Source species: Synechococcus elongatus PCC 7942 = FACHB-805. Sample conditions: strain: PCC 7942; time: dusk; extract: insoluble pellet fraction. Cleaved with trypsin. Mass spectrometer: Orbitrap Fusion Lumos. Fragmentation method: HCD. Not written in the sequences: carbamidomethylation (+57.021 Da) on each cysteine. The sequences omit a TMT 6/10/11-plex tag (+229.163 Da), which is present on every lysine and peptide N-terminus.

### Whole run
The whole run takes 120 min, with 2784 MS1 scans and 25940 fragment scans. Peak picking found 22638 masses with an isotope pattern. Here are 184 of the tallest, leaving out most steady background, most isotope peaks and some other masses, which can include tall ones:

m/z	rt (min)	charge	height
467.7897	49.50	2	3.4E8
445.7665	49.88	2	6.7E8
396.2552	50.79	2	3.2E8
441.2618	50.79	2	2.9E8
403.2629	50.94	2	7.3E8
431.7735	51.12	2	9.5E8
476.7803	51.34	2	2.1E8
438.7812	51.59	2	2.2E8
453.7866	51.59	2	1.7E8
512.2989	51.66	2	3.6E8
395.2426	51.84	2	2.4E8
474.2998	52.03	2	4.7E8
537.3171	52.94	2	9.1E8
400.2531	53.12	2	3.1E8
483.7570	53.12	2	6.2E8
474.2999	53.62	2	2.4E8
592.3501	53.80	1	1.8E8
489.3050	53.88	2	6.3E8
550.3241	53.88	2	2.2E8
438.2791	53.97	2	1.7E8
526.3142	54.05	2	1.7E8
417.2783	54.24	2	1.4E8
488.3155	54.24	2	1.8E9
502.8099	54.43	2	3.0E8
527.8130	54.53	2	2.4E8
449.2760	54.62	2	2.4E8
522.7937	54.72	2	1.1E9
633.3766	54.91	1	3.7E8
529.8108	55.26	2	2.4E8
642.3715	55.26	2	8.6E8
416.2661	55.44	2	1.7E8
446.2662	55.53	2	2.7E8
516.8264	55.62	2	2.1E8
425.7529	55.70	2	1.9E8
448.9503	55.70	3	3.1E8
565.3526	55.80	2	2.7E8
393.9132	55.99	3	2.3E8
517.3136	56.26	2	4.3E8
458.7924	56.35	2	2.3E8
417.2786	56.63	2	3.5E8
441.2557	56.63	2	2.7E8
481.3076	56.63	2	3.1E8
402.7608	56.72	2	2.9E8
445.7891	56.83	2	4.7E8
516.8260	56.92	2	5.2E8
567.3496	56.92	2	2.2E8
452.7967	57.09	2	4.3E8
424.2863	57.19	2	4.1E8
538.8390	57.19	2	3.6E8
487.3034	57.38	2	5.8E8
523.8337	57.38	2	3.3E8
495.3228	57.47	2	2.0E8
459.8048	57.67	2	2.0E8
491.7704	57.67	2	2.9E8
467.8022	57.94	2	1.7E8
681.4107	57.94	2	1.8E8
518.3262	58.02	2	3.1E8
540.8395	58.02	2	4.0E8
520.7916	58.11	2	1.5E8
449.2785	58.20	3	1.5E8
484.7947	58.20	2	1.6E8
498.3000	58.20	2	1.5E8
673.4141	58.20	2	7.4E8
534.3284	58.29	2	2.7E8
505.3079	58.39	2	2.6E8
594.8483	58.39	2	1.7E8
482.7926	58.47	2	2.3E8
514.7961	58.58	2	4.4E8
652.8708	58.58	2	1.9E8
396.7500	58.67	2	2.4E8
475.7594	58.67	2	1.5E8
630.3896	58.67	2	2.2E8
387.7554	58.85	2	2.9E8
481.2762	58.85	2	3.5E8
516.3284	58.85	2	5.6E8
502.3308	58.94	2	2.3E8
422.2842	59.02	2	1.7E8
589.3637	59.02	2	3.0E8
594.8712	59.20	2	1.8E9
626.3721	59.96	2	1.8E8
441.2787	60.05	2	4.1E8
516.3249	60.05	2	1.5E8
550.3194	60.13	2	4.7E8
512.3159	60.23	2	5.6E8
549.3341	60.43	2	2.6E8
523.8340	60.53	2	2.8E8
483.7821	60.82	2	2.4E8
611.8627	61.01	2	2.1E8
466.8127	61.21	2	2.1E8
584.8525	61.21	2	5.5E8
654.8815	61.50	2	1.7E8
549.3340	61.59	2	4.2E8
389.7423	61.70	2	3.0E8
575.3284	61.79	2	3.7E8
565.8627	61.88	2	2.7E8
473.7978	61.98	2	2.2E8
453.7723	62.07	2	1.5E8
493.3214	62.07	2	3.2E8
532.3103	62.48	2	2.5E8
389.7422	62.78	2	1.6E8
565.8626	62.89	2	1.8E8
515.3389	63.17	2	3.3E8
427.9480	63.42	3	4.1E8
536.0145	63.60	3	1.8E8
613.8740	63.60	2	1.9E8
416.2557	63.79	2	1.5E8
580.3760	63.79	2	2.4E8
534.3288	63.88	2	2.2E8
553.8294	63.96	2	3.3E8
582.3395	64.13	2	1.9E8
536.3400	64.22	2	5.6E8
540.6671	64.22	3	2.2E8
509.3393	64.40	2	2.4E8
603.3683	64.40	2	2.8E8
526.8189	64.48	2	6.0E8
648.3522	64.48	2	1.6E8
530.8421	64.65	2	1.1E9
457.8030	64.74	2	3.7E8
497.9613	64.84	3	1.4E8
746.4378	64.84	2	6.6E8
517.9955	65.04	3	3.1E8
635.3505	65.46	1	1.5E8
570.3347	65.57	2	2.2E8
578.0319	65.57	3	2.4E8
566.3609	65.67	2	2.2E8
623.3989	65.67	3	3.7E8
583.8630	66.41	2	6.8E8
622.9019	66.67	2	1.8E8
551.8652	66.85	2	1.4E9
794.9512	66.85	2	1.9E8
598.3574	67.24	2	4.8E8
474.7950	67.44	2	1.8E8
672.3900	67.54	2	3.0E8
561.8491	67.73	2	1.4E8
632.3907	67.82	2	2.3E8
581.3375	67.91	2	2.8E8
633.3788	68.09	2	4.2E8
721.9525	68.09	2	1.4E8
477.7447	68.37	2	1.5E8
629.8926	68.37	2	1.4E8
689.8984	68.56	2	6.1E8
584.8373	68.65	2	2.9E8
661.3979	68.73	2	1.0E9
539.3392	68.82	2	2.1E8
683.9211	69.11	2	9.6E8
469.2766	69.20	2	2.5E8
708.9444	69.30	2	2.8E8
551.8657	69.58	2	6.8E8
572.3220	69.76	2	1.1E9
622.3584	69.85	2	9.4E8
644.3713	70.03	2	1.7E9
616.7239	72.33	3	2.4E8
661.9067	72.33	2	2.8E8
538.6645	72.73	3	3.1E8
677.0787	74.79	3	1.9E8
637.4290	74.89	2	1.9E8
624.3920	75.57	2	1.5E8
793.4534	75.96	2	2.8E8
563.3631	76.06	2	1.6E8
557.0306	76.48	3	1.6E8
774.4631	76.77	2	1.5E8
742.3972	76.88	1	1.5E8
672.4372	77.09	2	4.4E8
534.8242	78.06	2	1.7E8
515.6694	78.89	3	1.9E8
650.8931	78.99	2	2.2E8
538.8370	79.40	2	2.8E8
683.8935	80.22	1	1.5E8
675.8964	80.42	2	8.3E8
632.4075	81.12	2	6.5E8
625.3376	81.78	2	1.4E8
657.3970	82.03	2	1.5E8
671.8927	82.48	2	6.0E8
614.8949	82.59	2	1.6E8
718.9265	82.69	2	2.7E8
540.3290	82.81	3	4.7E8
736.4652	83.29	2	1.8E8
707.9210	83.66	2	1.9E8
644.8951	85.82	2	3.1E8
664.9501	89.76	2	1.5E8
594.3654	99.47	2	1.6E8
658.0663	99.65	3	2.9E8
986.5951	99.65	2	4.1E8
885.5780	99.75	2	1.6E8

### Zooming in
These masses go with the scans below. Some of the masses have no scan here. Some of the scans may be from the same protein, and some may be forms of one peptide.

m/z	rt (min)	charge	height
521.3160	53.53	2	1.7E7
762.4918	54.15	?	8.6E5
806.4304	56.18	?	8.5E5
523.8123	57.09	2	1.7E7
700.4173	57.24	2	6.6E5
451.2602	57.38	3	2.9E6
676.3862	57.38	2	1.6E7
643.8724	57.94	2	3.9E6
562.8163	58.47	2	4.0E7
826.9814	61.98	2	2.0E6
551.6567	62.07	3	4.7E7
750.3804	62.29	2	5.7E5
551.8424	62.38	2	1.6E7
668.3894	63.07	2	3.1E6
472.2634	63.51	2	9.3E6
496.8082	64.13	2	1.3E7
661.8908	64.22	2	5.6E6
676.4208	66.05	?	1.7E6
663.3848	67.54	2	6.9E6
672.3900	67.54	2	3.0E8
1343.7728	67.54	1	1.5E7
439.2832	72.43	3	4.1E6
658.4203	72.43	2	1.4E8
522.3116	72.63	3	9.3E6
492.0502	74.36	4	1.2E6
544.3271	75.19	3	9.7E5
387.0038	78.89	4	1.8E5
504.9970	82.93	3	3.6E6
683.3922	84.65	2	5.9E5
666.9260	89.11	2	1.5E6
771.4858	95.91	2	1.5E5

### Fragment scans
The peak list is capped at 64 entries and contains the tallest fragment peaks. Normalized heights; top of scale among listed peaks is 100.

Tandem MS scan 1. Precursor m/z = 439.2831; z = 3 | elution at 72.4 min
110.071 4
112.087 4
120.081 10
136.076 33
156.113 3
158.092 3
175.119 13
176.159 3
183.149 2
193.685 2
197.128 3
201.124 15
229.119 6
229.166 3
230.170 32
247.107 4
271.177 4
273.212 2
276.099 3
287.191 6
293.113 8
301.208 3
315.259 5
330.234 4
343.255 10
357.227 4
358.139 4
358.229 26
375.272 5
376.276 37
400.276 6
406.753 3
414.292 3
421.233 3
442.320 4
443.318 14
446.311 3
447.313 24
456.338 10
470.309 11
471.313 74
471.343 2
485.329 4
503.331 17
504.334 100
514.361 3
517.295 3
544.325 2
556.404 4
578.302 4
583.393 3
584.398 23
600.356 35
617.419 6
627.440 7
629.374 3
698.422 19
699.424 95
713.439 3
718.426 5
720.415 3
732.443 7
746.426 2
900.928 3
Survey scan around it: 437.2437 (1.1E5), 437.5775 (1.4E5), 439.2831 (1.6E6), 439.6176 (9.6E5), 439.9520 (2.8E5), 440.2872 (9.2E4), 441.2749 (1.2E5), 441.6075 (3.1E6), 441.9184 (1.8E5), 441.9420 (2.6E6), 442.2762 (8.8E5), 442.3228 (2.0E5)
Proposed sequence: GALIDIGAK - 0.99
Assigned peaks: 201.124 internal ID-CO, 229.119 internal ID, 230.170 tag ion, 287.191 b1, 330.234 a2, 358.229 b2, 376.276 y1, 443.318 a3, 447.313 y2, 471.313 b3, 504.334 y3, 556.404 a4, 584.398 b4, 617.419 y4, 699.424 b5, 732.443 y5

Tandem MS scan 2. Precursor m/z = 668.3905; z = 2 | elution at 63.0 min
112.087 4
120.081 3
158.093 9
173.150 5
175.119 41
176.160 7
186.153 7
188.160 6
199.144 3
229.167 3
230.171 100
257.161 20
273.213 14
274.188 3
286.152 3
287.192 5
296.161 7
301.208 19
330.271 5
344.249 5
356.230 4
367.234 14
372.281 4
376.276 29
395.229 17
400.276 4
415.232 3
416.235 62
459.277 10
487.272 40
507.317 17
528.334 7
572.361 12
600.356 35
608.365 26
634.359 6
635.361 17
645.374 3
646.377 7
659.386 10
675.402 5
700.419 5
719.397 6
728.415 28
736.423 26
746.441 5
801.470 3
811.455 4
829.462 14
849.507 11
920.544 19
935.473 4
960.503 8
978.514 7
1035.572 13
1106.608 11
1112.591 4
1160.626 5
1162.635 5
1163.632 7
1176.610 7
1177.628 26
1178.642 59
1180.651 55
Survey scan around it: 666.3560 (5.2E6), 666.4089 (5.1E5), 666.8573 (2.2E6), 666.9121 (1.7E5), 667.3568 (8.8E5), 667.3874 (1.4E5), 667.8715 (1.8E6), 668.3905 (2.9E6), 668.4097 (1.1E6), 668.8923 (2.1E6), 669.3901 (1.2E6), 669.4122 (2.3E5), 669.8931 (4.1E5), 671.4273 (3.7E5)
Proposed sequence: ADAIQTMK - 0.99
Assigned peaks: 230.171 tag ion, 273.213 a1, 301.208 b1, 376.276 y1, 416.235 b2, 459.277 a3, 487.272 b3, 507.317 y2, 572.361 a4, 600.356 b4, 608.365 y3, 659.386 precursor-H2O^2, 700.419 a5, 719.397 y4-NH3, 728.415 b5, 736.423 y4, 801.470 a6, 811.455 b6-H2O, 829.462 b6, 849.507 y5, 920.544 y6, 960.503 b7, 1035.572 y7

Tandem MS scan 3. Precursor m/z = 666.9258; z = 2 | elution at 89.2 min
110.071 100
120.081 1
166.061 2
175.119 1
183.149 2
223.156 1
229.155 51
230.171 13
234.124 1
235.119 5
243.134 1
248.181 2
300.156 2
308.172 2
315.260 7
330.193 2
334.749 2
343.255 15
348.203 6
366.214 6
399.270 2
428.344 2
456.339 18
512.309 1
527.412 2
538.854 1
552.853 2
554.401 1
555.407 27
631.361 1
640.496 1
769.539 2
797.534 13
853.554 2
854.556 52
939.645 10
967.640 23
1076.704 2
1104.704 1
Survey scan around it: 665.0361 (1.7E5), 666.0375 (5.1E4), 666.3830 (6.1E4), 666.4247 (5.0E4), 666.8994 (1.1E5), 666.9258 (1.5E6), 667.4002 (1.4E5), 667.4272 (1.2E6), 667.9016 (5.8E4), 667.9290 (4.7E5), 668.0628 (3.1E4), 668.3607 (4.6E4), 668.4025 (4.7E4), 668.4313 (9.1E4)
Proposed sequence: IIVIEGLHPL - 0.99
Assigned peaks: 110.071 imm(H), 229.155 y2, 230.171 tag ion, 235.119 internal HP, 243.134 internal IE, 300.156 internal IEG, 308.172 internal GLH, 315.260 a1, 343.255 b1, 348.203 y3-H2O, 366.214 y3, 428.344 a2, 456.339 b2, 527.412 a3, 552.853 b8^2, 555.407 b3, 769.539 a5, 797.534 b5, 854.556 b6, 939.645 a7, 967.640 b7, 1076.704 a8, 1104.704 b8

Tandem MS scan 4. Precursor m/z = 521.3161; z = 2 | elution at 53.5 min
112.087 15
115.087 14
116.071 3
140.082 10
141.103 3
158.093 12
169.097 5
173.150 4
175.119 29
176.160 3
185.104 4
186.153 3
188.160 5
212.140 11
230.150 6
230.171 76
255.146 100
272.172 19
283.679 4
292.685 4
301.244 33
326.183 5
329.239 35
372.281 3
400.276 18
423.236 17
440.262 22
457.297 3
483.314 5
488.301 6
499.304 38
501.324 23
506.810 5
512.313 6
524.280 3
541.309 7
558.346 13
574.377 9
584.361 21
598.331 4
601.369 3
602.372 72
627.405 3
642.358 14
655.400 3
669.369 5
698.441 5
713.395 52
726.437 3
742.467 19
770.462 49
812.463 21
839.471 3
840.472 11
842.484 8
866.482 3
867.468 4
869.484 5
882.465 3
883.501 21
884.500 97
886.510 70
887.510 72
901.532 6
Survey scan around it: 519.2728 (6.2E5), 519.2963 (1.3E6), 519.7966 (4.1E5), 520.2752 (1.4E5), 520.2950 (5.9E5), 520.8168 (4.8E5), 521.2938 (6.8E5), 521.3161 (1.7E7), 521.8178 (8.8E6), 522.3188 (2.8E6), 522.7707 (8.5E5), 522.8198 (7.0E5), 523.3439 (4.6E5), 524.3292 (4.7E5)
Proposed sequence: VATTPAPR - 0.99
Assigned peaks: 112.087 imm(R-NH3), 141.103 internal PA-CO, 158.093 y1-NH3, 169.097 internal PA, 175.119 y1, 230.171 tag ion, 255.146 y2-NH3, 272.172 y2, 301.244 a1, 326.183 y3-NH3, 329.239 b1, 372.281 a2, 400.276 b2, 423.236 y4-NH3, 440.262 y4, 483.314 b3-H2O, 501.324 b3, 512.313 precursor-H2O^2, 524.280 y5-NH3, 541.309 y5, 574.377 a4, 584.361 b4-H2O, 602.372 b4, 642.358 y6, 713.395 y7, 742.467 a6, 770.462 b6

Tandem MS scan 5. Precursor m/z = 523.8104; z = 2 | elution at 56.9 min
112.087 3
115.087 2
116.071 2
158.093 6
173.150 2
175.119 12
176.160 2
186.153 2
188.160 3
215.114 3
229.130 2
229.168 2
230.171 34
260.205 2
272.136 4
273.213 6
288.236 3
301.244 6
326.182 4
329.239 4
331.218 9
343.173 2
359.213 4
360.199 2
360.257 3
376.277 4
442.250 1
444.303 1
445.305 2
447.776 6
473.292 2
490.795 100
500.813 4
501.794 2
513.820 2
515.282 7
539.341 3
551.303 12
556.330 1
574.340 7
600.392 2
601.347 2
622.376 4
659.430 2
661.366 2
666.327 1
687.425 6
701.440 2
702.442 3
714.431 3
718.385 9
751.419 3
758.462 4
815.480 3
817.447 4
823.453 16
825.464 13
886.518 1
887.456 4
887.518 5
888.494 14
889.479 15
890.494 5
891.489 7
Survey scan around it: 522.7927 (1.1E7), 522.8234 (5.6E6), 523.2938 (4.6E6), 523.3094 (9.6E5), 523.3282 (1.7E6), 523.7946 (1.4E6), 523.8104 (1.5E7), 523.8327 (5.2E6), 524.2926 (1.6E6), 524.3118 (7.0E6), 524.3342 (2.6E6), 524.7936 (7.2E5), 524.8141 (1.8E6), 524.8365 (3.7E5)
Proposed sequence: VGSTLAGGR - 0.99
Assigned peaks: 112.087 imm(R-NH3), 158.093 y1-NH3, 175.119 y1, 215.114 y2-NH3, 230.171 tag ion, 272.136 y3-NH3, 301.244 a1, 329.239 b1, 343.173 y4-NH3, 360.199 y4, 473.292 b3, 556.330 b4-H2O, 574.340 b4, 659.430 a5, 661.366 y7, 687.425 b5, 718.385 y8, 758.462 b6, 815.480 b7

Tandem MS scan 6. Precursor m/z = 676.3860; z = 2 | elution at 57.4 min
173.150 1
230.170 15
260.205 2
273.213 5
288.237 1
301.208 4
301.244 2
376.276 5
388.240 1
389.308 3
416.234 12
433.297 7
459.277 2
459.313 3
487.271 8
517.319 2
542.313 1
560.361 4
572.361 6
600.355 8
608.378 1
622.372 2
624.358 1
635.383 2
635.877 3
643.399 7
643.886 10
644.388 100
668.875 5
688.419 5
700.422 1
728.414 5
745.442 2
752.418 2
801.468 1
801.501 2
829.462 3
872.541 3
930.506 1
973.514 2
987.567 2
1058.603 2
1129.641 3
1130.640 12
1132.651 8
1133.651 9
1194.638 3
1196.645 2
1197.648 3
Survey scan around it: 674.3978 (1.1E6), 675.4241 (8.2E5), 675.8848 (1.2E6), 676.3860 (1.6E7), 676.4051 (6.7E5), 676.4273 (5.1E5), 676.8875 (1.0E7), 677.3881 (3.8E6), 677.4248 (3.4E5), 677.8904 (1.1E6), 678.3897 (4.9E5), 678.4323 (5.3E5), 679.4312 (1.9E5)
Relative to scan 2, the neutral mass is about 15.99 Da heavier. The peaks in common include scan 2's b1, b2, b3, b4, b5, b6 and y1. Shifted by that mass: that scan's y3 to 624.358, y4 to 752.418.
Proposed sequence: ADAIQTM[Oxidation]K - 0.99
Assigned peaks: 230.170 tag ion, 273.213 a1, 301.208 b1, 376.276 y1, 388.240 a2, 416.234 b2, 459.277 a3, 459.313 y2-CH4SO, 487.271 b3, 560.361 y3-CH4SO, 572.361 a4, 600.355 b4, 624.358 y3, 644.388 precursor-CH4SO^2, 688.419 y4-CH4SO, 700.422 a5, 728.414 b5, 752.418 y4, 801.468 a6, 801.501 y5-CH4SO, 829.462 b6, 872.541 y6-CH4SO, 987.567 y7-CH4SO

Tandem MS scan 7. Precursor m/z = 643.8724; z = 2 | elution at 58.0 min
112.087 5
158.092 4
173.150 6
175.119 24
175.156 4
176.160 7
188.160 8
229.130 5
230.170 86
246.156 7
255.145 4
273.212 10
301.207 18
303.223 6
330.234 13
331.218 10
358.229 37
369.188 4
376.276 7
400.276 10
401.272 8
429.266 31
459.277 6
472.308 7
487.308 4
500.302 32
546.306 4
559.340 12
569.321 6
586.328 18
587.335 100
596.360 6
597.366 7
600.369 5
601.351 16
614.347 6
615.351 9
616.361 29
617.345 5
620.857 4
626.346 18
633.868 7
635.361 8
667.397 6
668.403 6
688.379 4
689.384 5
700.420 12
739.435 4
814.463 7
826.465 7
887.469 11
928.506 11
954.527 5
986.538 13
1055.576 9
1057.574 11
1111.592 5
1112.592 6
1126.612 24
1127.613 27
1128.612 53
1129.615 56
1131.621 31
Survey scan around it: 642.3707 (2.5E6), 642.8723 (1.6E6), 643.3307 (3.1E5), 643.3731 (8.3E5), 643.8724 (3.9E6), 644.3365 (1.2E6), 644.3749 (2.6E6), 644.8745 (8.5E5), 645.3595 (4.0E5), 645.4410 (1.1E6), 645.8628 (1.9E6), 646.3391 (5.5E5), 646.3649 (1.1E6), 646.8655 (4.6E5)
Proposed sequence: AVSNVNNLAR - 0.99
Assigned peaks: 112.087 imm(R-NH3), 158.092 y1-NH3, 175.119 y1, 229.130 y2-NH3, 230.170 tag ion, 246.156 y2, 273.212 a1, 301.207 b1, 400.276 b2, 487.308 b3, 601.351 b4, 635.361 precursor-NH3^2, 700.420 b5, 814.463 b6, 887.469 y8, 928.506 b7, 986.538 y9

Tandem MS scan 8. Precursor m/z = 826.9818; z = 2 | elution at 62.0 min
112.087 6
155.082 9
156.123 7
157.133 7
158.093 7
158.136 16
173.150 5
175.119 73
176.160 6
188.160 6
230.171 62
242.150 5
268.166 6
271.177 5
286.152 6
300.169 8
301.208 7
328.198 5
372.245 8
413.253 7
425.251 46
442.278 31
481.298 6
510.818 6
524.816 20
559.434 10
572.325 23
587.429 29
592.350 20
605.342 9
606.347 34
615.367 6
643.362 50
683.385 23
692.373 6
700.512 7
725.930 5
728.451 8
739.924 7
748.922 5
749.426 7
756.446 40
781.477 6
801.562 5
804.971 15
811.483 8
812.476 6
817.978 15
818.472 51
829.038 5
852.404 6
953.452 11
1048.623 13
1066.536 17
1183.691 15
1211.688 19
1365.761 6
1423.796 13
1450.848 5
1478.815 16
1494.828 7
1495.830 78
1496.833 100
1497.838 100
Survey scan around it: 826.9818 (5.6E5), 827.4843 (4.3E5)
Proposed sequence: KLTCSYPGIR - 0.99
Assigned peaks: 112.087 imm(R-NH3), 158.093 y1-NH3, 175.119 y1, 230.171 tag ion, 268.166 internal PGI, 271.177 y2-NH3, 328.198 y3-NH3, 425.251 y4-NH3, 442.278 y4, 524.816 b5^2, 559.434 a1, 587.429 b1, 605.342 y5, 606.347 b6^2, 683.385 b8^2, 692.373 y6, 700.512 b2, 739.924 b9^2, 801.562 b3, 817.978 precursor-H2O^2, 818.472 precursor-NH3^2, 852.404 y7, 953.452 y8, 1048.623 b5, 1066.536 y9, 1183.691 a6, 1211.688 b6, 1365.761 b8

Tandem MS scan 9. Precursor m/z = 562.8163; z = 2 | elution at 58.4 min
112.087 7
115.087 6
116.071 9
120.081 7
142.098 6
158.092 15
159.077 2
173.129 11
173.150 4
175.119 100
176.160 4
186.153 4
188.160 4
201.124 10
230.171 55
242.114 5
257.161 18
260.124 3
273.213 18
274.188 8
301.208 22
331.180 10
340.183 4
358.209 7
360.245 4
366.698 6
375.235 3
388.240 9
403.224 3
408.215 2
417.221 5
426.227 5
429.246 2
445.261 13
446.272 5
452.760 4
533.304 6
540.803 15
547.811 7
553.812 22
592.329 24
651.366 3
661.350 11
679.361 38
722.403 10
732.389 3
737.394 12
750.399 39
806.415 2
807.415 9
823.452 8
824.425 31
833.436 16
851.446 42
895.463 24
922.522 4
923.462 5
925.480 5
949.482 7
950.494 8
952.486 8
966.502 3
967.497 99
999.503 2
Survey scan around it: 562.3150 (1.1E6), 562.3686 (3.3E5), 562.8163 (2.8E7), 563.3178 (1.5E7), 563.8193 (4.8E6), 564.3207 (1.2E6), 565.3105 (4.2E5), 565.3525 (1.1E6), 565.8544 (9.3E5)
Proposed sequence: ASGFSATVR - 0.99
Assigned peaks: 112.087 imm(R-NH3), 120.081 imm(F), 158.092 y1-NH3, 159.077 internal SA, 173.129 internal TV-CO, 175.119 y1, 201.124 internal TV, 230.171 tag ion, 242.114 internal SAT-H2O, 257.161 y2-NH3, 260.124 internal SAT, 273.213 a1, 274.188 y2, 301.208 b1, 358.209 y3-NH3, 360.245 a2, 375.235 y3, 388.240 b2, 429.246 y4-NH3, 445.261 b3, 446.272 y4, 533.304 y5, 553.812 precursor-H2O^2, 592.329 b4, 651.366 a5, 661.350 b5-H2O, 679.361 b5, 722.403 a6, 732.389 b6-H2O, 737.394 y7, 750.399 b6, 806.415 y8-H2O, 823.452 a7, 824.425 y8, 833.436 b7-H2O, 851.446 b7

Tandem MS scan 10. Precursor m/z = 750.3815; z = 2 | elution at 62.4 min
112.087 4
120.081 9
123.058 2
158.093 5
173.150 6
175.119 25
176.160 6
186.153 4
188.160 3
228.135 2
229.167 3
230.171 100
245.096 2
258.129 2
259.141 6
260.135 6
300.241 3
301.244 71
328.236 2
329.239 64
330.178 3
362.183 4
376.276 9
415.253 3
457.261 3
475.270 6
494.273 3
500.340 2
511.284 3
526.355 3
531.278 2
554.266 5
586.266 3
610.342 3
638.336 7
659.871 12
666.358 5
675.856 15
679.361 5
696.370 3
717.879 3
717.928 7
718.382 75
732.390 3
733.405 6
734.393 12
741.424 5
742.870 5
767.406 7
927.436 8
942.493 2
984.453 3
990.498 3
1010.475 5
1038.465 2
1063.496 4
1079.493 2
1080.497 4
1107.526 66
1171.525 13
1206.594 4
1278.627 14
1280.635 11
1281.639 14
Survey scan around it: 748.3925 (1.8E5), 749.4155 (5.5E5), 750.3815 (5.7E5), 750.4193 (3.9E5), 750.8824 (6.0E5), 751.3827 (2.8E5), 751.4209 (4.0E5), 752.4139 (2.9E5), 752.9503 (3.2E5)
Proposed sequence: VPM[Oxidation]CTATFATR - 0.95
Assigned peaks: 112.087 imm(R-NH3), 120.081 imm(F), 158.093 y1-NH3, 175.119 y1, 230.171 tag ion, 259.141 y2-NH3, 301.244 a1, 329.239 b1, 330.178 y3-NH3, 494.273 y4, 554.266 y10-CH4SO^2, 586.266 y10^2, 666.358 y6, 718.382 precursor-CH4SO^2, 767.406 y7, 927.436 y8, 942.493 b7-CH4SO, 1010.475 y9-CH4SO, 1107.526 y10-CH4SO, 1171.525 y10, 1206.594 b9-H2O

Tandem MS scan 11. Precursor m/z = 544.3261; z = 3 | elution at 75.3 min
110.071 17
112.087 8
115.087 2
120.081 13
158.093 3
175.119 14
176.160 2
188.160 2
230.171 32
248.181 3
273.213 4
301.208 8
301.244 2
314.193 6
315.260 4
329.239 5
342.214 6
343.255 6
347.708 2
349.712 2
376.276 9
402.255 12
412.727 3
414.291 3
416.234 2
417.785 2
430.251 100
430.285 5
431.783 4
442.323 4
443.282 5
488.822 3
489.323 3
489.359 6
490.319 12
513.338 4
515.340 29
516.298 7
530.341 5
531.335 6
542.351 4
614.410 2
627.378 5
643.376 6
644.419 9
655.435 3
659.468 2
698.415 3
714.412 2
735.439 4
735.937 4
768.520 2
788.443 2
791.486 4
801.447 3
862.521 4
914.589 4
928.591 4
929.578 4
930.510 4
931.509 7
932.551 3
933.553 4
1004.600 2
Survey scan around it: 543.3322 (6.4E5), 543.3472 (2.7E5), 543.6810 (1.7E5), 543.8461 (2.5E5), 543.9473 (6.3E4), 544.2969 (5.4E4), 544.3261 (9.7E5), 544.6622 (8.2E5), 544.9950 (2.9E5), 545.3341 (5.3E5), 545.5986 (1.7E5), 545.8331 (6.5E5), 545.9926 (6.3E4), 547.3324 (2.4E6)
Proposed sequence: LSTIFAAAHNK - 0.99
Assigned peaks: 110.071 imm(H), 120.081 imm(F), 230.171 tag ion, 314.193 y3^2, 315.260 a1, 343.255 b1, 349.712 y4^2, 376.276 y1, 430.251 y10^3, 430.285 b2, 490.319 y2, 531.335 b3, 627.378 y3, 644.419 b4, 698.415 y4, 791.486 b5, 862.521 b6, 1004.600 b8

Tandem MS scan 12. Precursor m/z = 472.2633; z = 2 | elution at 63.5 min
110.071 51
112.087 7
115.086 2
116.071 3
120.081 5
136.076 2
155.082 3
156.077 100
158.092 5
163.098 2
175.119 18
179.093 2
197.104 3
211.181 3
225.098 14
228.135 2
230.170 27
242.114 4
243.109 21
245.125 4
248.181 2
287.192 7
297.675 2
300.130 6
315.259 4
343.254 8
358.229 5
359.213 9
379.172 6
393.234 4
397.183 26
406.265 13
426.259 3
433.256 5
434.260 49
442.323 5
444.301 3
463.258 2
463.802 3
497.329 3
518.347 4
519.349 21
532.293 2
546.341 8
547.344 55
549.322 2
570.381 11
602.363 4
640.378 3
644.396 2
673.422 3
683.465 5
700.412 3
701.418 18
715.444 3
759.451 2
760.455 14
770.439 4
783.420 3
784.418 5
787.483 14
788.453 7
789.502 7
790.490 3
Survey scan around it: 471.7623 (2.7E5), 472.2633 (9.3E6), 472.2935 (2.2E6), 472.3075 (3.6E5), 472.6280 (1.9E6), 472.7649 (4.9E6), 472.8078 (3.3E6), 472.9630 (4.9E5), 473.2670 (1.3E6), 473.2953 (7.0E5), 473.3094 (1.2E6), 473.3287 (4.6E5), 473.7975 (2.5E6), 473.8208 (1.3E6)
Proposed sequence: GFIPGSH - 0.99
Assigned peaks: 110.071 imm(H), 120.081 imm(F), 155.082 internal PG, 156.077 y1, 225.098 y2-H2O, 230.170 tag ion, 242.114 internal PGS, 243.109 y2, 287.192 b1, 300.130 y3, 379.172 y4-H2O, 397.183 y4, 406.265 a2, 434.260 b2, 463.258 precursor-H2O^2, 519.349 a3, 547.344 b3, 644.396 b4, 673.422 a5, 701.418 b5, 760.455 a6, 770.439 b6-H2O, 788.453 b6

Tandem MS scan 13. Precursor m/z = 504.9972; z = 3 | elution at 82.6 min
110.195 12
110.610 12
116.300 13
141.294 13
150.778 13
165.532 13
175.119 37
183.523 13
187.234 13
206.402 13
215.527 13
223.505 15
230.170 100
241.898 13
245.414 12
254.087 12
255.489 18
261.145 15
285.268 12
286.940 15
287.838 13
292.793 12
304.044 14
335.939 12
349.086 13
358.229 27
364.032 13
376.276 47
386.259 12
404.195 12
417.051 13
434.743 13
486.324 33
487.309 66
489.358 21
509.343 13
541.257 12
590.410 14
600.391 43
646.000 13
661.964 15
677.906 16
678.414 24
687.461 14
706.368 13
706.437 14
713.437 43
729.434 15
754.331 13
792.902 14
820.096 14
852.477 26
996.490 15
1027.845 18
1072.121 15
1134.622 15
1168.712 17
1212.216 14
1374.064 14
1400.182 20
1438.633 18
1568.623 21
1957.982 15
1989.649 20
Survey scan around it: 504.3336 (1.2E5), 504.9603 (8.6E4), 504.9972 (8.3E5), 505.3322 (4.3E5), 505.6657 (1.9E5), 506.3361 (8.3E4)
Proposed sequence: unknown

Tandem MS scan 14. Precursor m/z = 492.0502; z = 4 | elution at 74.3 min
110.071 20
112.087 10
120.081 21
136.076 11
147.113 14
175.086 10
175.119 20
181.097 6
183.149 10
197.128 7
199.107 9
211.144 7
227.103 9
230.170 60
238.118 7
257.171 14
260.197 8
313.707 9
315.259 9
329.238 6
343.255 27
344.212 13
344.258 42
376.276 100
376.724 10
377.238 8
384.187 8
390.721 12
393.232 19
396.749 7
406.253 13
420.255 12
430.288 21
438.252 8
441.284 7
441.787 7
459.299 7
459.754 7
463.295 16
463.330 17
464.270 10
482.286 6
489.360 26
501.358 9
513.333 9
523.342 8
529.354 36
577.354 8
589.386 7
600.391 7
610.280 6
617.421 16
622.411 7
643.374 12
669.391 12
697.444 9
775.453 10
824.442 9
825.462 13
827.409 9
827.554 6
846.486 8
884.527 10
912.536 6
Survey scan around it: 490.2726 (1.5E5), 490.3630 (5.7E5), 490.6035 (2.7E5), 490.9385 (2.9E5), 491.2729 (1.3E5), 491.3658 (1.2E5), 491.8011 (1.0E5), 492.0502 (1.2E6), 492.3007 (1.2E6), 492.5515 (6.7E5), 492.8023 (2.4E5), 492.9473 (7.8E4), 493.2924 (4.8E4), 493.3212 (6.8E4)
Proposed sequence: ISVPASQPEPLQLK - 0.99
Assigned peaks: 230.170 tag ion, 315.259 a1, 343.255 b1, 376.276 y1, 384.187 internal PASQ, 430.288 b2, 489.360 y2, 501.358 a3, 529.354 b3, 600.391 y3-NH3, 610.280 internal PASQPE, 617.421 y3, 697.444 b5, 827.554 y5, 912.536 b7

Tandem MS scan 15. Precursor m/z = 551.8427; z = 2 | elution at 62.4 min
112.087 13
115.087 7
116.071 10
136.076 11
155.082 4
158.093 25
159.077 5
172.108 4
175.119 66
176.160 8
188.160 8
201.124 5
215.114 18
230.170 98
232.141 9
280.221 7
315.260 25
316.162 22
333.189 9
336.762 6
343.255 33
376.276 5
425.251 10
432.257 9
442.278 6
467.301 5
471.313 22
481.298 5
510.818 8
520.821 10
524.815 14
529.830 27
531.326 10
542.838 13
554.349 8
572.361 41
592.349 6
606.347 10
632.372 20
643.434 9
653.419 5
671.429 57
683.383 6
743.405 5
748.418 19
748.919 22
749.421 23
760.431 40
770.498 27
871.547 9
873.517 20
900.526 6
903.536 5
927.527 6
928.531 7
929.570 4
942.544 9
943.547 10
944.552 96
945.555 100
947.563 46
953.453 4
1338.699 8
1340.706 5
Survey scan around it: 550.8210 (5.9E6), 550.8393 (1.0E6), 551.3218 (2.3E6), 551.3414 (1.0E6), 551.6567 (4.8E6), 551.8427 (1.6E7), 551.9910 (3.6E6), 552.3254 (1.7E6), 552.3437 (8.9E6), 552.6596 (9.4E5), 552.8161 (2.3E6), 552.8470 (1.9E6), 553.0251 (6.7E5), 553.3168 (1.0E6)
Proposed sequence: LQTVVTGR - 0.99
Assigned peaks: 112.087 imm(R-NH3), 158.093 y1-NH3, 159.077 internal TG, 175.119 y1, 201.124 internal TV, 215.114 y2-NH3, 230.170 tag ion, 232.141 y2, 315.260 a1, 316.162 y3-NH3, 333.189 y3, 343.255 b1, 432.257 y4, 471.313 b2, 531.326 y5, 542.838 precursor-H2O^2, 554.349 b3-H2O, 572.361 b3, 632.372 y6, 643.434 a4, 653.419 b4-H2O, 671.429 b4, 743.405 y7-NH3, 760.431 y7, 770.498 b5, 871.547 b6

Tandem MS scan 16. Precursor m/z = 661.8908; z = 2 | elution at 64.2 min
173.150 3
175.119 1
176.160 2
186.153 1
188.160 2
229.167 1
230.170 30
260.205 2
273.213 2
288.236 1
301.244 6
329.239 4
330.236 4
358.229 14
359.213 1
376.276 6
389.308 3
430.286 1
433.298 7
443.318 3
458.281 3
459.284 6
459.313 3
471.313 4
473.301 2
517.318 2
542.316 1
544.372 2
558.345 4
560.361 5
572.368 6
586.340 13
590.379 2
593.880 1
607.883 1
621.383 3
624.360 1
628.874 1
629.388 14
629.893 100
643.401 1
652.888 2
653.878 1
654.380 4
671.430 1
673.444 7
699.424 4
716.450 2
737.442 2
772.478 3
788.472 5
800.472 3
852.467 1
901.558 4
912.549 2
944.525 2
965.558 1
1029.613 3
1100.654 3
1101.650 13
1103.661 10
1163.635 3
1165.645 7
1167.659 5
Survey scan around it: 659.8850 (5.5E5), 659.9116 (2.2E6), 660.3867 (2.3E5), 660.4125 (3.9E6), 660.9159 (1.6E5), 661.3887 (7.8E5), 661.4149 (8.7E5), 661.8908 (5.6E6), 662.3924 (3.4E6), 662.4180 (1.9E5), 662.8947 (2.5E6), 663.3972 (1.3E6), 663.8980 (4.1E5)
Proposed sequence: QIDLTM[Oxidation]K - 0.99
Assigned peaks: 230.170 tag ion, 330.236 a1, 358.229 b1, 376.276 y1, 443.318 a2, 459.313 y2-CH4SO, 471.313 b2, 558.345 a3, 560.361 y3-CH4SO, 586.340 b3, 624.360 y3, 629.893 precursor-CH4SO^2, 652.888 precursor-H2O^2, 671.430 a4, 673.444 y4-CH4SO, 699.424 b4, 737.442 y4, 772.478 a5, 788.472 y5-CH4SO, 800.472 b5, 852.467 y5, 901.558 y6-CH4SO, 965.558 y6

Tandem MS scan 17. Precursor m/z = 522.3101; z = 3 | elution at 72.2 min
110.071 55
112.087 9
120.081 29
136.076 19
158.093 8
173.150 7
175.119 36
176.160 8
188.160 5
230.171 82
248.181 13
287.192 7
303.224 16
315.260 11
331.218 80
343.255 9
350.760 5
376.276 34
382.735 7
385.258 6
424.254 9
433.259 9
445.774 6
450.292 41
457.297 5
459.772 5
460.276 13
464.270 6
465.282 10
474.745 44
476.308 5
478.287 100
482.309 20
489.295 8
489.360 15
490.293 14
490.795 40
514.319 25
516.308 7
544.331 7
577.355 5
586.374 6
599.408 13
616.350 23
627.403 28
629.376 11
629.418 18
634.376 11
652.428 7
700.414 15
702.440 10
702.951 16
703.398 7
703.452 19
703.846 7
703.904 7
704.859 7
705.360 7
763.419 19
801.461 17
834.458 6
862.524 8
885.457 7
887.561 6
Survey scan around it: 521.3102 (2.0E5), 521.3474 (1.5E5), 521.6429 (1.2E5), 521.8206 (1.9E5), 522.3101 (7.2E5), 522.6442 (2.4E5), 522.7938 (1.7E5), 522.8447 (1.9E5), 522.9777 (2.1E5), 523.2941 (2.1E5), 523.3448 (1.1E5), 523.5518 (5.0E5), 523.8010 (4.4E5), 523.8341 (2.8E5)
Proposed sequence: NLGLHTAFPPIR - 0.98
Assigned peaks: 110.071 imm(H), 112.087 imm(R-NH3), 120.081 imm(F), 158.093 y1-NH3, 175.119 y1, 230.171 tag ion, 382.735 b5^2, 385.258 y3, 424.254 b6-H2O^2, 433.259 b6^2, 457.297 b2, 459.772 b7-H2O^2, 465.282 y4-NH3, 482.309 y4, 514.319 b3, 516.308 precursor-H2O^3, 599.408 a4, 627.403 b4, 629.376 y5, 700.414 y6, 801.461 y7

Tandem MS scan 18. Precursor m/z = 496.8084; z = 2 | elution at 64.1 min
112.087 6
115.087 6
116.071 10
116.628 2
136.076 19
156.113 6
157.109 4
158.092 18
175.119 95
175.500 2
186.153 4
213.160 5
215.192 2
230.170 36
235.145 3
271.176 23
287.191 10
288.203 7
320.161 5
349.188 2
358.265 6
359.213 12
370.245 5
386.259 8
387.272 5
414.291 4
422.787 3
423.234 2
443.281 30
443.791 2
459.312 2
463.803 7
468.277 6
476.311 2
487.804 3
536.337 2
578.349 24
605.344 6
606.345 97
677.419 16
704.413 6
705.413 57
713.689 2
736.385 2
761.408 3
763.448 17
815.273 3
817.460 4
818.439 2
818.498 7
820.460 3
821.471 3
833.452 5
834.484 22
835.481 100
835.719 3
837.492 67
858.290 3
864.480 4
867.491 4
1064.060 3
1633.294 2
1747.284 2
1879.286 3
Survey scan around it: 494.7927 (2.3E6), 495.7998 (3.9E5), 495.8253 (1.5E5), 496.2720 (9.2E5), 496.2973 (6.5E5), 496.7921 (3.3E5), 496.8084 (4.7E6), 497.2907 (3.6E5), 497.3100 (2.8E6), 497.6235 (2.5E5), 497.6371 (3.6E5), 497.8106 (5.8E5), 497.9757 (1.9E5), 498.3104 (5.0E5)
Proposed sequence: GVGYVLR - 0.80 or GVGYVIR - 0.20
I/L variants: identical fragment masses.
Assigned peaks (first sequence): 112.087 imm(R-NH3), 136.076 imm(Y), 157.109 y1-H2O, 158.092 y1-NH3, 175.119 y1, 213.160 internal VL, 230.170 tag ion, 271.176 y2-NH3, 287.191 b1, 288.203 y2, 320.161 internal VGY, 358.265 a2, 370.245 y3-NH3, 386.259 b2, 387.272 y3, 443.281 b3, 487.804 precursor-H2O^2, 578.349 a4, 606.345 b4, 677.419 a5, 705.413 b5, 818.498 b6

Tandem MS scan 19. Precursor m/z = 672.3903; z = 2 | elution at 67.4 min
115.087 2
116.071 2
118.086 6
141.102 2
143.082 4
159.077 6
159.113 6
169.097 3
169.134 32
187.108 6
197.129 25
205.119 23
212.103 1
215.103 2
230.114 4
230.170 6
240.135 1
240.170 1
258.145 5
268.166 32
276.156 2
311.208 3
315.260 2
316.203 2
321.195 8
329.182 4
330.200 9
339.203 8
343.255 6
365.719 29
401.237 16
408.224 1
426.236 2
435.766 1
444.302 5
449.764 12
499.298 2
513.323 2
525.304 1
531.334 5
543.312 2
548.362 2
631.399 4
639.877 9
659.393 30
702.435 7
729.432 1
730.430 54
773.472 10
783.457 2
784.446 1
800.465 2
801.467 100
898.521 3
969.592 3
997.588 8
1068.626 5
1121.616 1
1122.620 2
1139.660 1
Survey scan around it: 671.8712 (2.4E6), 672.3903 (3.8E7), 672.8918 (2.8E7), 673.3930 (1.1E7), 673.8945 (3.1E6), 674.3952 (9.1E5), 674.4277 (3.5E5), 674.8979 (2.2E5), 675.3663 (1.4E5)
Proposed sequence: LTSQAAPVAASV - 0.99
Assigned peaks: 115.087 internal AA-CO, 118.086 y1, 141.102 internal AP-CO, 143.082 internal AA, 159.077 internal AS, 169.097 internal AP, 169.134 internal PV-CO, 187.108 y2-H2O, 197.129 internal PV, 205.119 y2, 212.103 internal AAS-H2O, 230.114 internal AAS, 230.170 tag ion, 240.135 internal AAP, 258.145 y3-H2O, 268.166 internal APV, 276.156 y3, 315.260 a1, 329.182 y4-H2O, 339.203 internal AAPV, 343.255 b1, 426.236 internal PVAAS, 444.302 b2, 513.323 b3-H2O, 525.304 y6-H2O, 531.334 b3, 543.312 y6, 631.399 a4, 659.393 b4, 702.435 a5, 730.430 b5, 773.472 a6, 783.457 b6-H2O, 784.446 b6-NH3, 801.467 b6, 898.521 b7, 969.592 a8, 997.588 b8, 1068.626 b9, 1139.660 b10

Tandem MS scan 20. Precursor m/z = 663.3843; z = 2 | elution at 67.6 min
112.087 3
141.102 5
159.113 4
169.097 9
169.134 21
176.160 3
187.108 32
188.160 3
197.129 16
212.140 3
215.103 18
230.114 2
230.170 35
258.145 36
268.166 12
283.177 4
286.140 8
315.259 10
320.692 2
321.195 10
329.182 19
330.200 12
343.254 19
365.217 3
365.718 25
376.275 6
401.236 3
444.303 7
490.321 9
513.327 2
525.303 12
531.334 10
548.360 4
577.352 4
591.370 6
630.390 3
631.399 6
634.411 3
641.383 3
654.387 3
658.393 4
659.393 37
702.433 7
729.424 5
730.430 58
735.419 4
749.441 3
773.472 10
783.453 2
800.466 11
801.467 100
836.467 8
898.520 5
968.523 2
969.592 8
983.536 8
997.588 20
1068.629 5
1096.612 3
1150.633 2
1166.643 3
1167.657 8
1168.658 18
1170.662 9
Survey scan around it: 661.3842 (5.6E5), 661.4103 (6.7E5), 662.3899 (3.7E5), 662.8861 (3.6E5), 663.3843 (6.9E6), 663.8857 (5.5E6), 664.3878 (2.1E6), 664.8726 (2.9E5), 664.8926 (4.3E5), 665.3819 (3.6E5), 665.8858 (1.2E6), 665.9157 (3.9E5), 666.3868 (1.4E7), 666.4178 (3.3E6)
Relative to scan 19, the neutral mass is about 18.01 Da lighter. The peaks in common include that scan's b2, b3, b4, b5, b6, b7, b8 and b9. Moved by the same mass: that scan's y2 to 187.108, y3 to 258.145, y6 to 525.303.
Proposed sequence: LTSQAAPVAAS[Dehydrated]V - 0.90
Assigned peaks: 169.097 y2-H2O, 169.134 internal PV-CO, 187.108 y2, 197.129 internal PV, 230.170 tag ion, 258.145 y3, 268.166 internal APV, 315.259 a1, 329.182 y4, 343.254 b1, 444.303 b2, 513.327 b3-H2O, 525.303 y6, 531.334 b3, 631.399 a4, 641.383 b4-H2O, 659.393 b4, 702.433 a5, 730.430 b5, 773.472 a6, 783.453 b6-H2O, 801.467 b6, 898.520 b7, 969.592 a8, 997.588 b8, 1068.629 b9

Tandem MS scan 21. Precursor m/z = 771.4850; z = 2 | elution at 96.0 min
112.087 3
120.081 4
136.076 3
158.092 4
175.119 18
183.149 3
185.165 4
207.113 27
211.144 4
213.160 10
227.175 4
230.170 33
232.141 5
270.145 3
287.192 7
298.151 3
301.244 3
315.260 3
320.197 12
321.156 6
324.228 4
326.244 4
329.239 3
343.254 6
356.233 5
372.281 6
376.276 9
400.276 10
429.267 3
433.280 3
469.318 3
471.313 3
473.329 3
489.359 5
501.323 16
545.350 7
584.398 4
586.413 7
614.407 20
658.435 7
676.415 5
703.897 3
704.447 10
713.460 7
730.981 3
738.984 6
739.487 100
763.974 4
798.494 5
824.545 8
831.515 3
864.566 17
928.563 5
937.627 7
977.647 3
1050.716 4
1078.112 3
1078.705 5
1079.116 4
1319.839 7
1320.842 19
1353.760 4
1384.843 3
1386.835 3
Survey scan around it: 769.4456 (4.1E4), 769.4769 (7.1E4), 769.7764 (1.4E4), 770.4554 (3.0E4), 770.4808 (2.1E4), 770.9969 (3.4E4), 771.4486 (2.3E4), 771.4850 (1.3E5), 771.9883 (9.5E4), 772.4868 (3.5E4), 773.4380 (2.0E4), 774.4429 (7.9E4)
Proposed sequence: GLTIPILLLM[Oxidation]GR - 0.99
Assigned peaks: 112.087 imm(R-NH3), 158.092 y1-NH3, 175.119 y1, 230.170 tag ion, 232.141 y2, 287.192 b1, 324.228 internal IPI, 372.281 a2, 400.276 b2, 473.329 a3, 501.323 b3, 586.413 a4, 614.407 b4, 739.487 precursor-CH4SO^2, 824.545 b6, 831.515 y7, 864.566 y8-CH4SO, 928.563 y8, 937.627 b7, 977.647 y9-CH4SO, 1050.716 b8, 1078.705 y10-CH4SO

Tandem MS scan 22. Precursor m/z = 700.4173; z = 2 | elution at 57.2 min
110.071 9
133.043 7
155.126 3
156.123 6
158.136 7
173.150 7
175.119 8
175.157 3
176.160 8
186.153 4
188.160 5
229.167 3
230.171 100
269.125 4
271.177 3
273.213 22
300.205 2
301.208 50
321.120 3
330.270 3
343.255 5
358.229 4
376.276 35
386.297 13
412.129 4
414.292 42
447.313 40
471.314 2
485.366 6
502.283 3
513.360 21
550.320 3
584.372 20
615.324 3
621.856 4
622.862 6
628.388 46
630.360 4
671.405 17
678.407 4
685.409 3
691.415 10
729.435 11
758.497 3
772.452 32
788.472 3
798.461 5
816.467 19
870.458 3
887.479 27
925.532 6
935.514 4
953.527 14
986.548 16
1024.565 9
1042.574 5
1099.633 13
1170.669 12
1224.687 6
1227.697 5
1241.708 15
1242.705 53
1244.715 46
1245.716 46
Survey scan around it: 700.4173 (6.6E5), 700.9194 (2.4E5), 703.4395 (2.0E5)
Proposed sequence: ALVDTSHAK - 0.99
Assigned peaks: 110.071 imm(H), 230.171 tag ion, 273.213 a1, 301.208 b1, 376.276 y1, 386.297 a2, 414.292 b2, 447.313 y2, 485.366 a3, 513.360 b3, 550.320 y8^2, 584.372 y3, 628.388 b4, 671.405 y4, 691.415 precursor-H2O^2, 729.435 b5, 772.452 y5, 788.472 a6, 798.461 b6-H2O, 816.467 b6, 870.458 y6-NH3, 887.479 y6, 925.532 a7, 935.514 b7-H2O, 953.527 b7, 986.548 y7, 1024.565 b8, 1099.633 y8

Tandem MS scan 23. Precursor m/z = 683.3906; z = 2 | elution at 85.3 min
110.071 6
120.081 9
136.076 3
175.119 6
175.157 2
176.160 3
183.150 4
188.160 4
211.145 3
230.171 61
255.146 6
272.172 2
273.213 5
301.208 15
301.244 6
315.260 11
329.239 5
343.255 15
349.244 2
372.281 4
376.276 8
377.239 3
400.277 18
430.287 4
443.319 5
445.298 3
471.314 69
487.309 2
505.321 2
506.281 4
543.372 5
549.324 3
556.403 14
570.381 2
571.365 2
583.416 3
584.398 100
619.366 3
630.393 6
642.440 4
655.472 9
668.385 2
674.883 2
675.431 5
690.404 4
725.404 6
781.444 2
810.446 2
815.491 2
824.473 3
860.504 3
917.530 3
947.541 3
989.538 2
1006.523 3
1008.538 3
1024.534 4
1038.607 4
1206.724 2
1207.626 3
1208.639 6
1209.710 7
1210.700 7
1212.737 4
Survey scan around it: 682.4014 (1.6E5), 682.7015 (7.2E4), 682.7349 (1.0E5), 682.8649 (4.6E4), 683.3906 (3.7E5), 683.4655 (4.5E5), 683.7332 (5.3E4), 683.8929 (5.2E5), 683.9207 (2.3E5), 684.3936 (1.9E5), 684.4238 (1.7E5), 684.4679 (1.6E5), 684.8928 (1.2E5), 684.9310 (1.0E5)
Proposed sequence: FEIALGSFPR - 0.90
Assigned peaks: 120.081 imm(F), 175.119 y1, 230.171 tag ion, 255.146 y2-NH3, 272.172 y2, 349.244 a1, 377.239 b1, 506.281 b2, 619.366 b3, 674.883 precursor-NH3^2, 690.404 b4, 860.504 b6, 947.541 b7, 989.538 y9

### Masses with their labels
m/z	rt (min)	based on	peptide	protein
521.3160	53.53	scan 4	VATTPAPR	Flavoprotein (Q31M80)
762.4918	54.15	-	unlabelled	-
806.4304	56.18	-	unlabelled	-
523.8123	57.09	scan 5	VGSTLAGGR	Lipoprotein (Q31RW9)
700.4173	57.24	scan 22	ALVDTSHAK	Flavoprotein (Q31M80)
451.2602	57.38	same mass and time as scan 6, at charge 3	ADAIQTM[Oxidation]K	Flavoprotein (Q31M80)
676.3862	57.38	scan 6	ADAIQTM[Oxidation]K	Flavoprotein (Q31M80)
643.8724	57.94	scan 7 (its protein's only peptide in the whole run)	AVSNVNNLAR	Outer membrane efflux protein (Q31MC8) (rests on one peptide)
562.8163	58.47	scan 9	ASGFSATVR	Biotin carboxylase (Q31N88)
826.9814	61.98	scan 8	KLTCSYPGIR	Phosphoribulokinase (Q31PL2)
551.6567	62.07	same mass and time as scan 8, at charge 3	KLTCSYPGIR	Phosphoribulokinase (Q31PL2)
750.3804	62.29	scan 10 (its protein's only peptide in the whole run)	VPM[Oxidation]CTATFATR	Uncharacterized protein (Q31S33) (rests on one peptide)
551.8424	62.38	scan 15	LQTVVTGR	Lipoprotein (Q31RW9)
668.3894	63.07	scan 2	ADAIQTMK	Flavoprotein (Q31M80)
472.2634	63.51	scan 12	GFIPGSH	rpsA
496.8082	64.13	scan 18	GVGYVLR (I or L uncertain)	nblR
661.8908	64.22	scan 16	QIDLTM[Oxidation]K	nblR
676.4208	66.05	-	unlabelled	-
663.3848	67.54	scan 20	LTSQAAPVAAS[Dehydrated]V	Phosphoribulokinase (Q31PL2)
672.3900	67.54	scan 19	LTSQAAPVAASV	Phosphoribulokinase (Q31PL2)
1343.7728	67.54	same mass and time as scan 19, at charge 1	LTSQAAPVAASV	Phosphoribulokinase (Q31PL2)
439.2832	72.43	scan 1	GALIDIGAK	rpsA
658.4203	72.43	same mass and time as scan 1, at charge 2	GALIDIGAK	rpsA
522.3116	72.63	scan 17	NLGLHTAFPPIR	Flavoprotein (Q31M80)
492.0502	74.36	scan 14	ISVPASQPEPLQLK	Biotin carboxylase (Q31N88)
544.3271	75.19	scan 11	LSTIFAAAHNK	Flavoprotein (Q31M80)
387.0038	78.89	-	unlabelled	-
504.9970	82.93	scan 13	unlabelled	-
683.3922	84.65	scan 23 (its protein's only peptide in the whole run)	FEIALGSFPR	trhO (rests on one peptide)
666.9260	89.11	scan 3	IIVIEGLHPL	Phosphoribulokinase (Q31PL2)
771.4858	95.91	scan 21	GLTIPILLLM[Oxidation]GR	nblR

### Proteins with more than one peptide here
- Scans 1 and 12: 2 peptides of Small ribosomal subunit protein bS1 (rpsA, P46228). These scans cover residues 46-54 and 143-149 of its 307 residues.
- Scans 2, 4, 6, 11, 17 and 22: 5 peptides of Flavoprotein (Synpcc7942_1809, Q31M80). These scans cover residues 2-9, 57-65, 332-342, 367-378 and 405-412 of its 571 residues.
- Scans 3, 8, 19 and 20: 3 peptides of Phosphoribulokinase (Synpcc7942_0977, Q31PL2). These scans cover residues 106-115, 232-241 and 322-333 of its 333 residues.
- Scans 5 and 15: 2 peptides of Lipoprotein (Synpcc7942_0168, Q31RW9). These scans cover residues 67-74 and 161-169 of its 227 residues.
- Scans 9 and 14: 2 peptides of Biotin carboxylase (Synpcc7942_1451, Q31N88). These scans cover residues 116-129 and 133-141 of its 153 residues.
- Scans 16, 18 and 21: 3 peptides of Response regulator NblR (nblR, O68523). These scans cover residues 76-87, 152-158 and 220-226 of its 228 residues.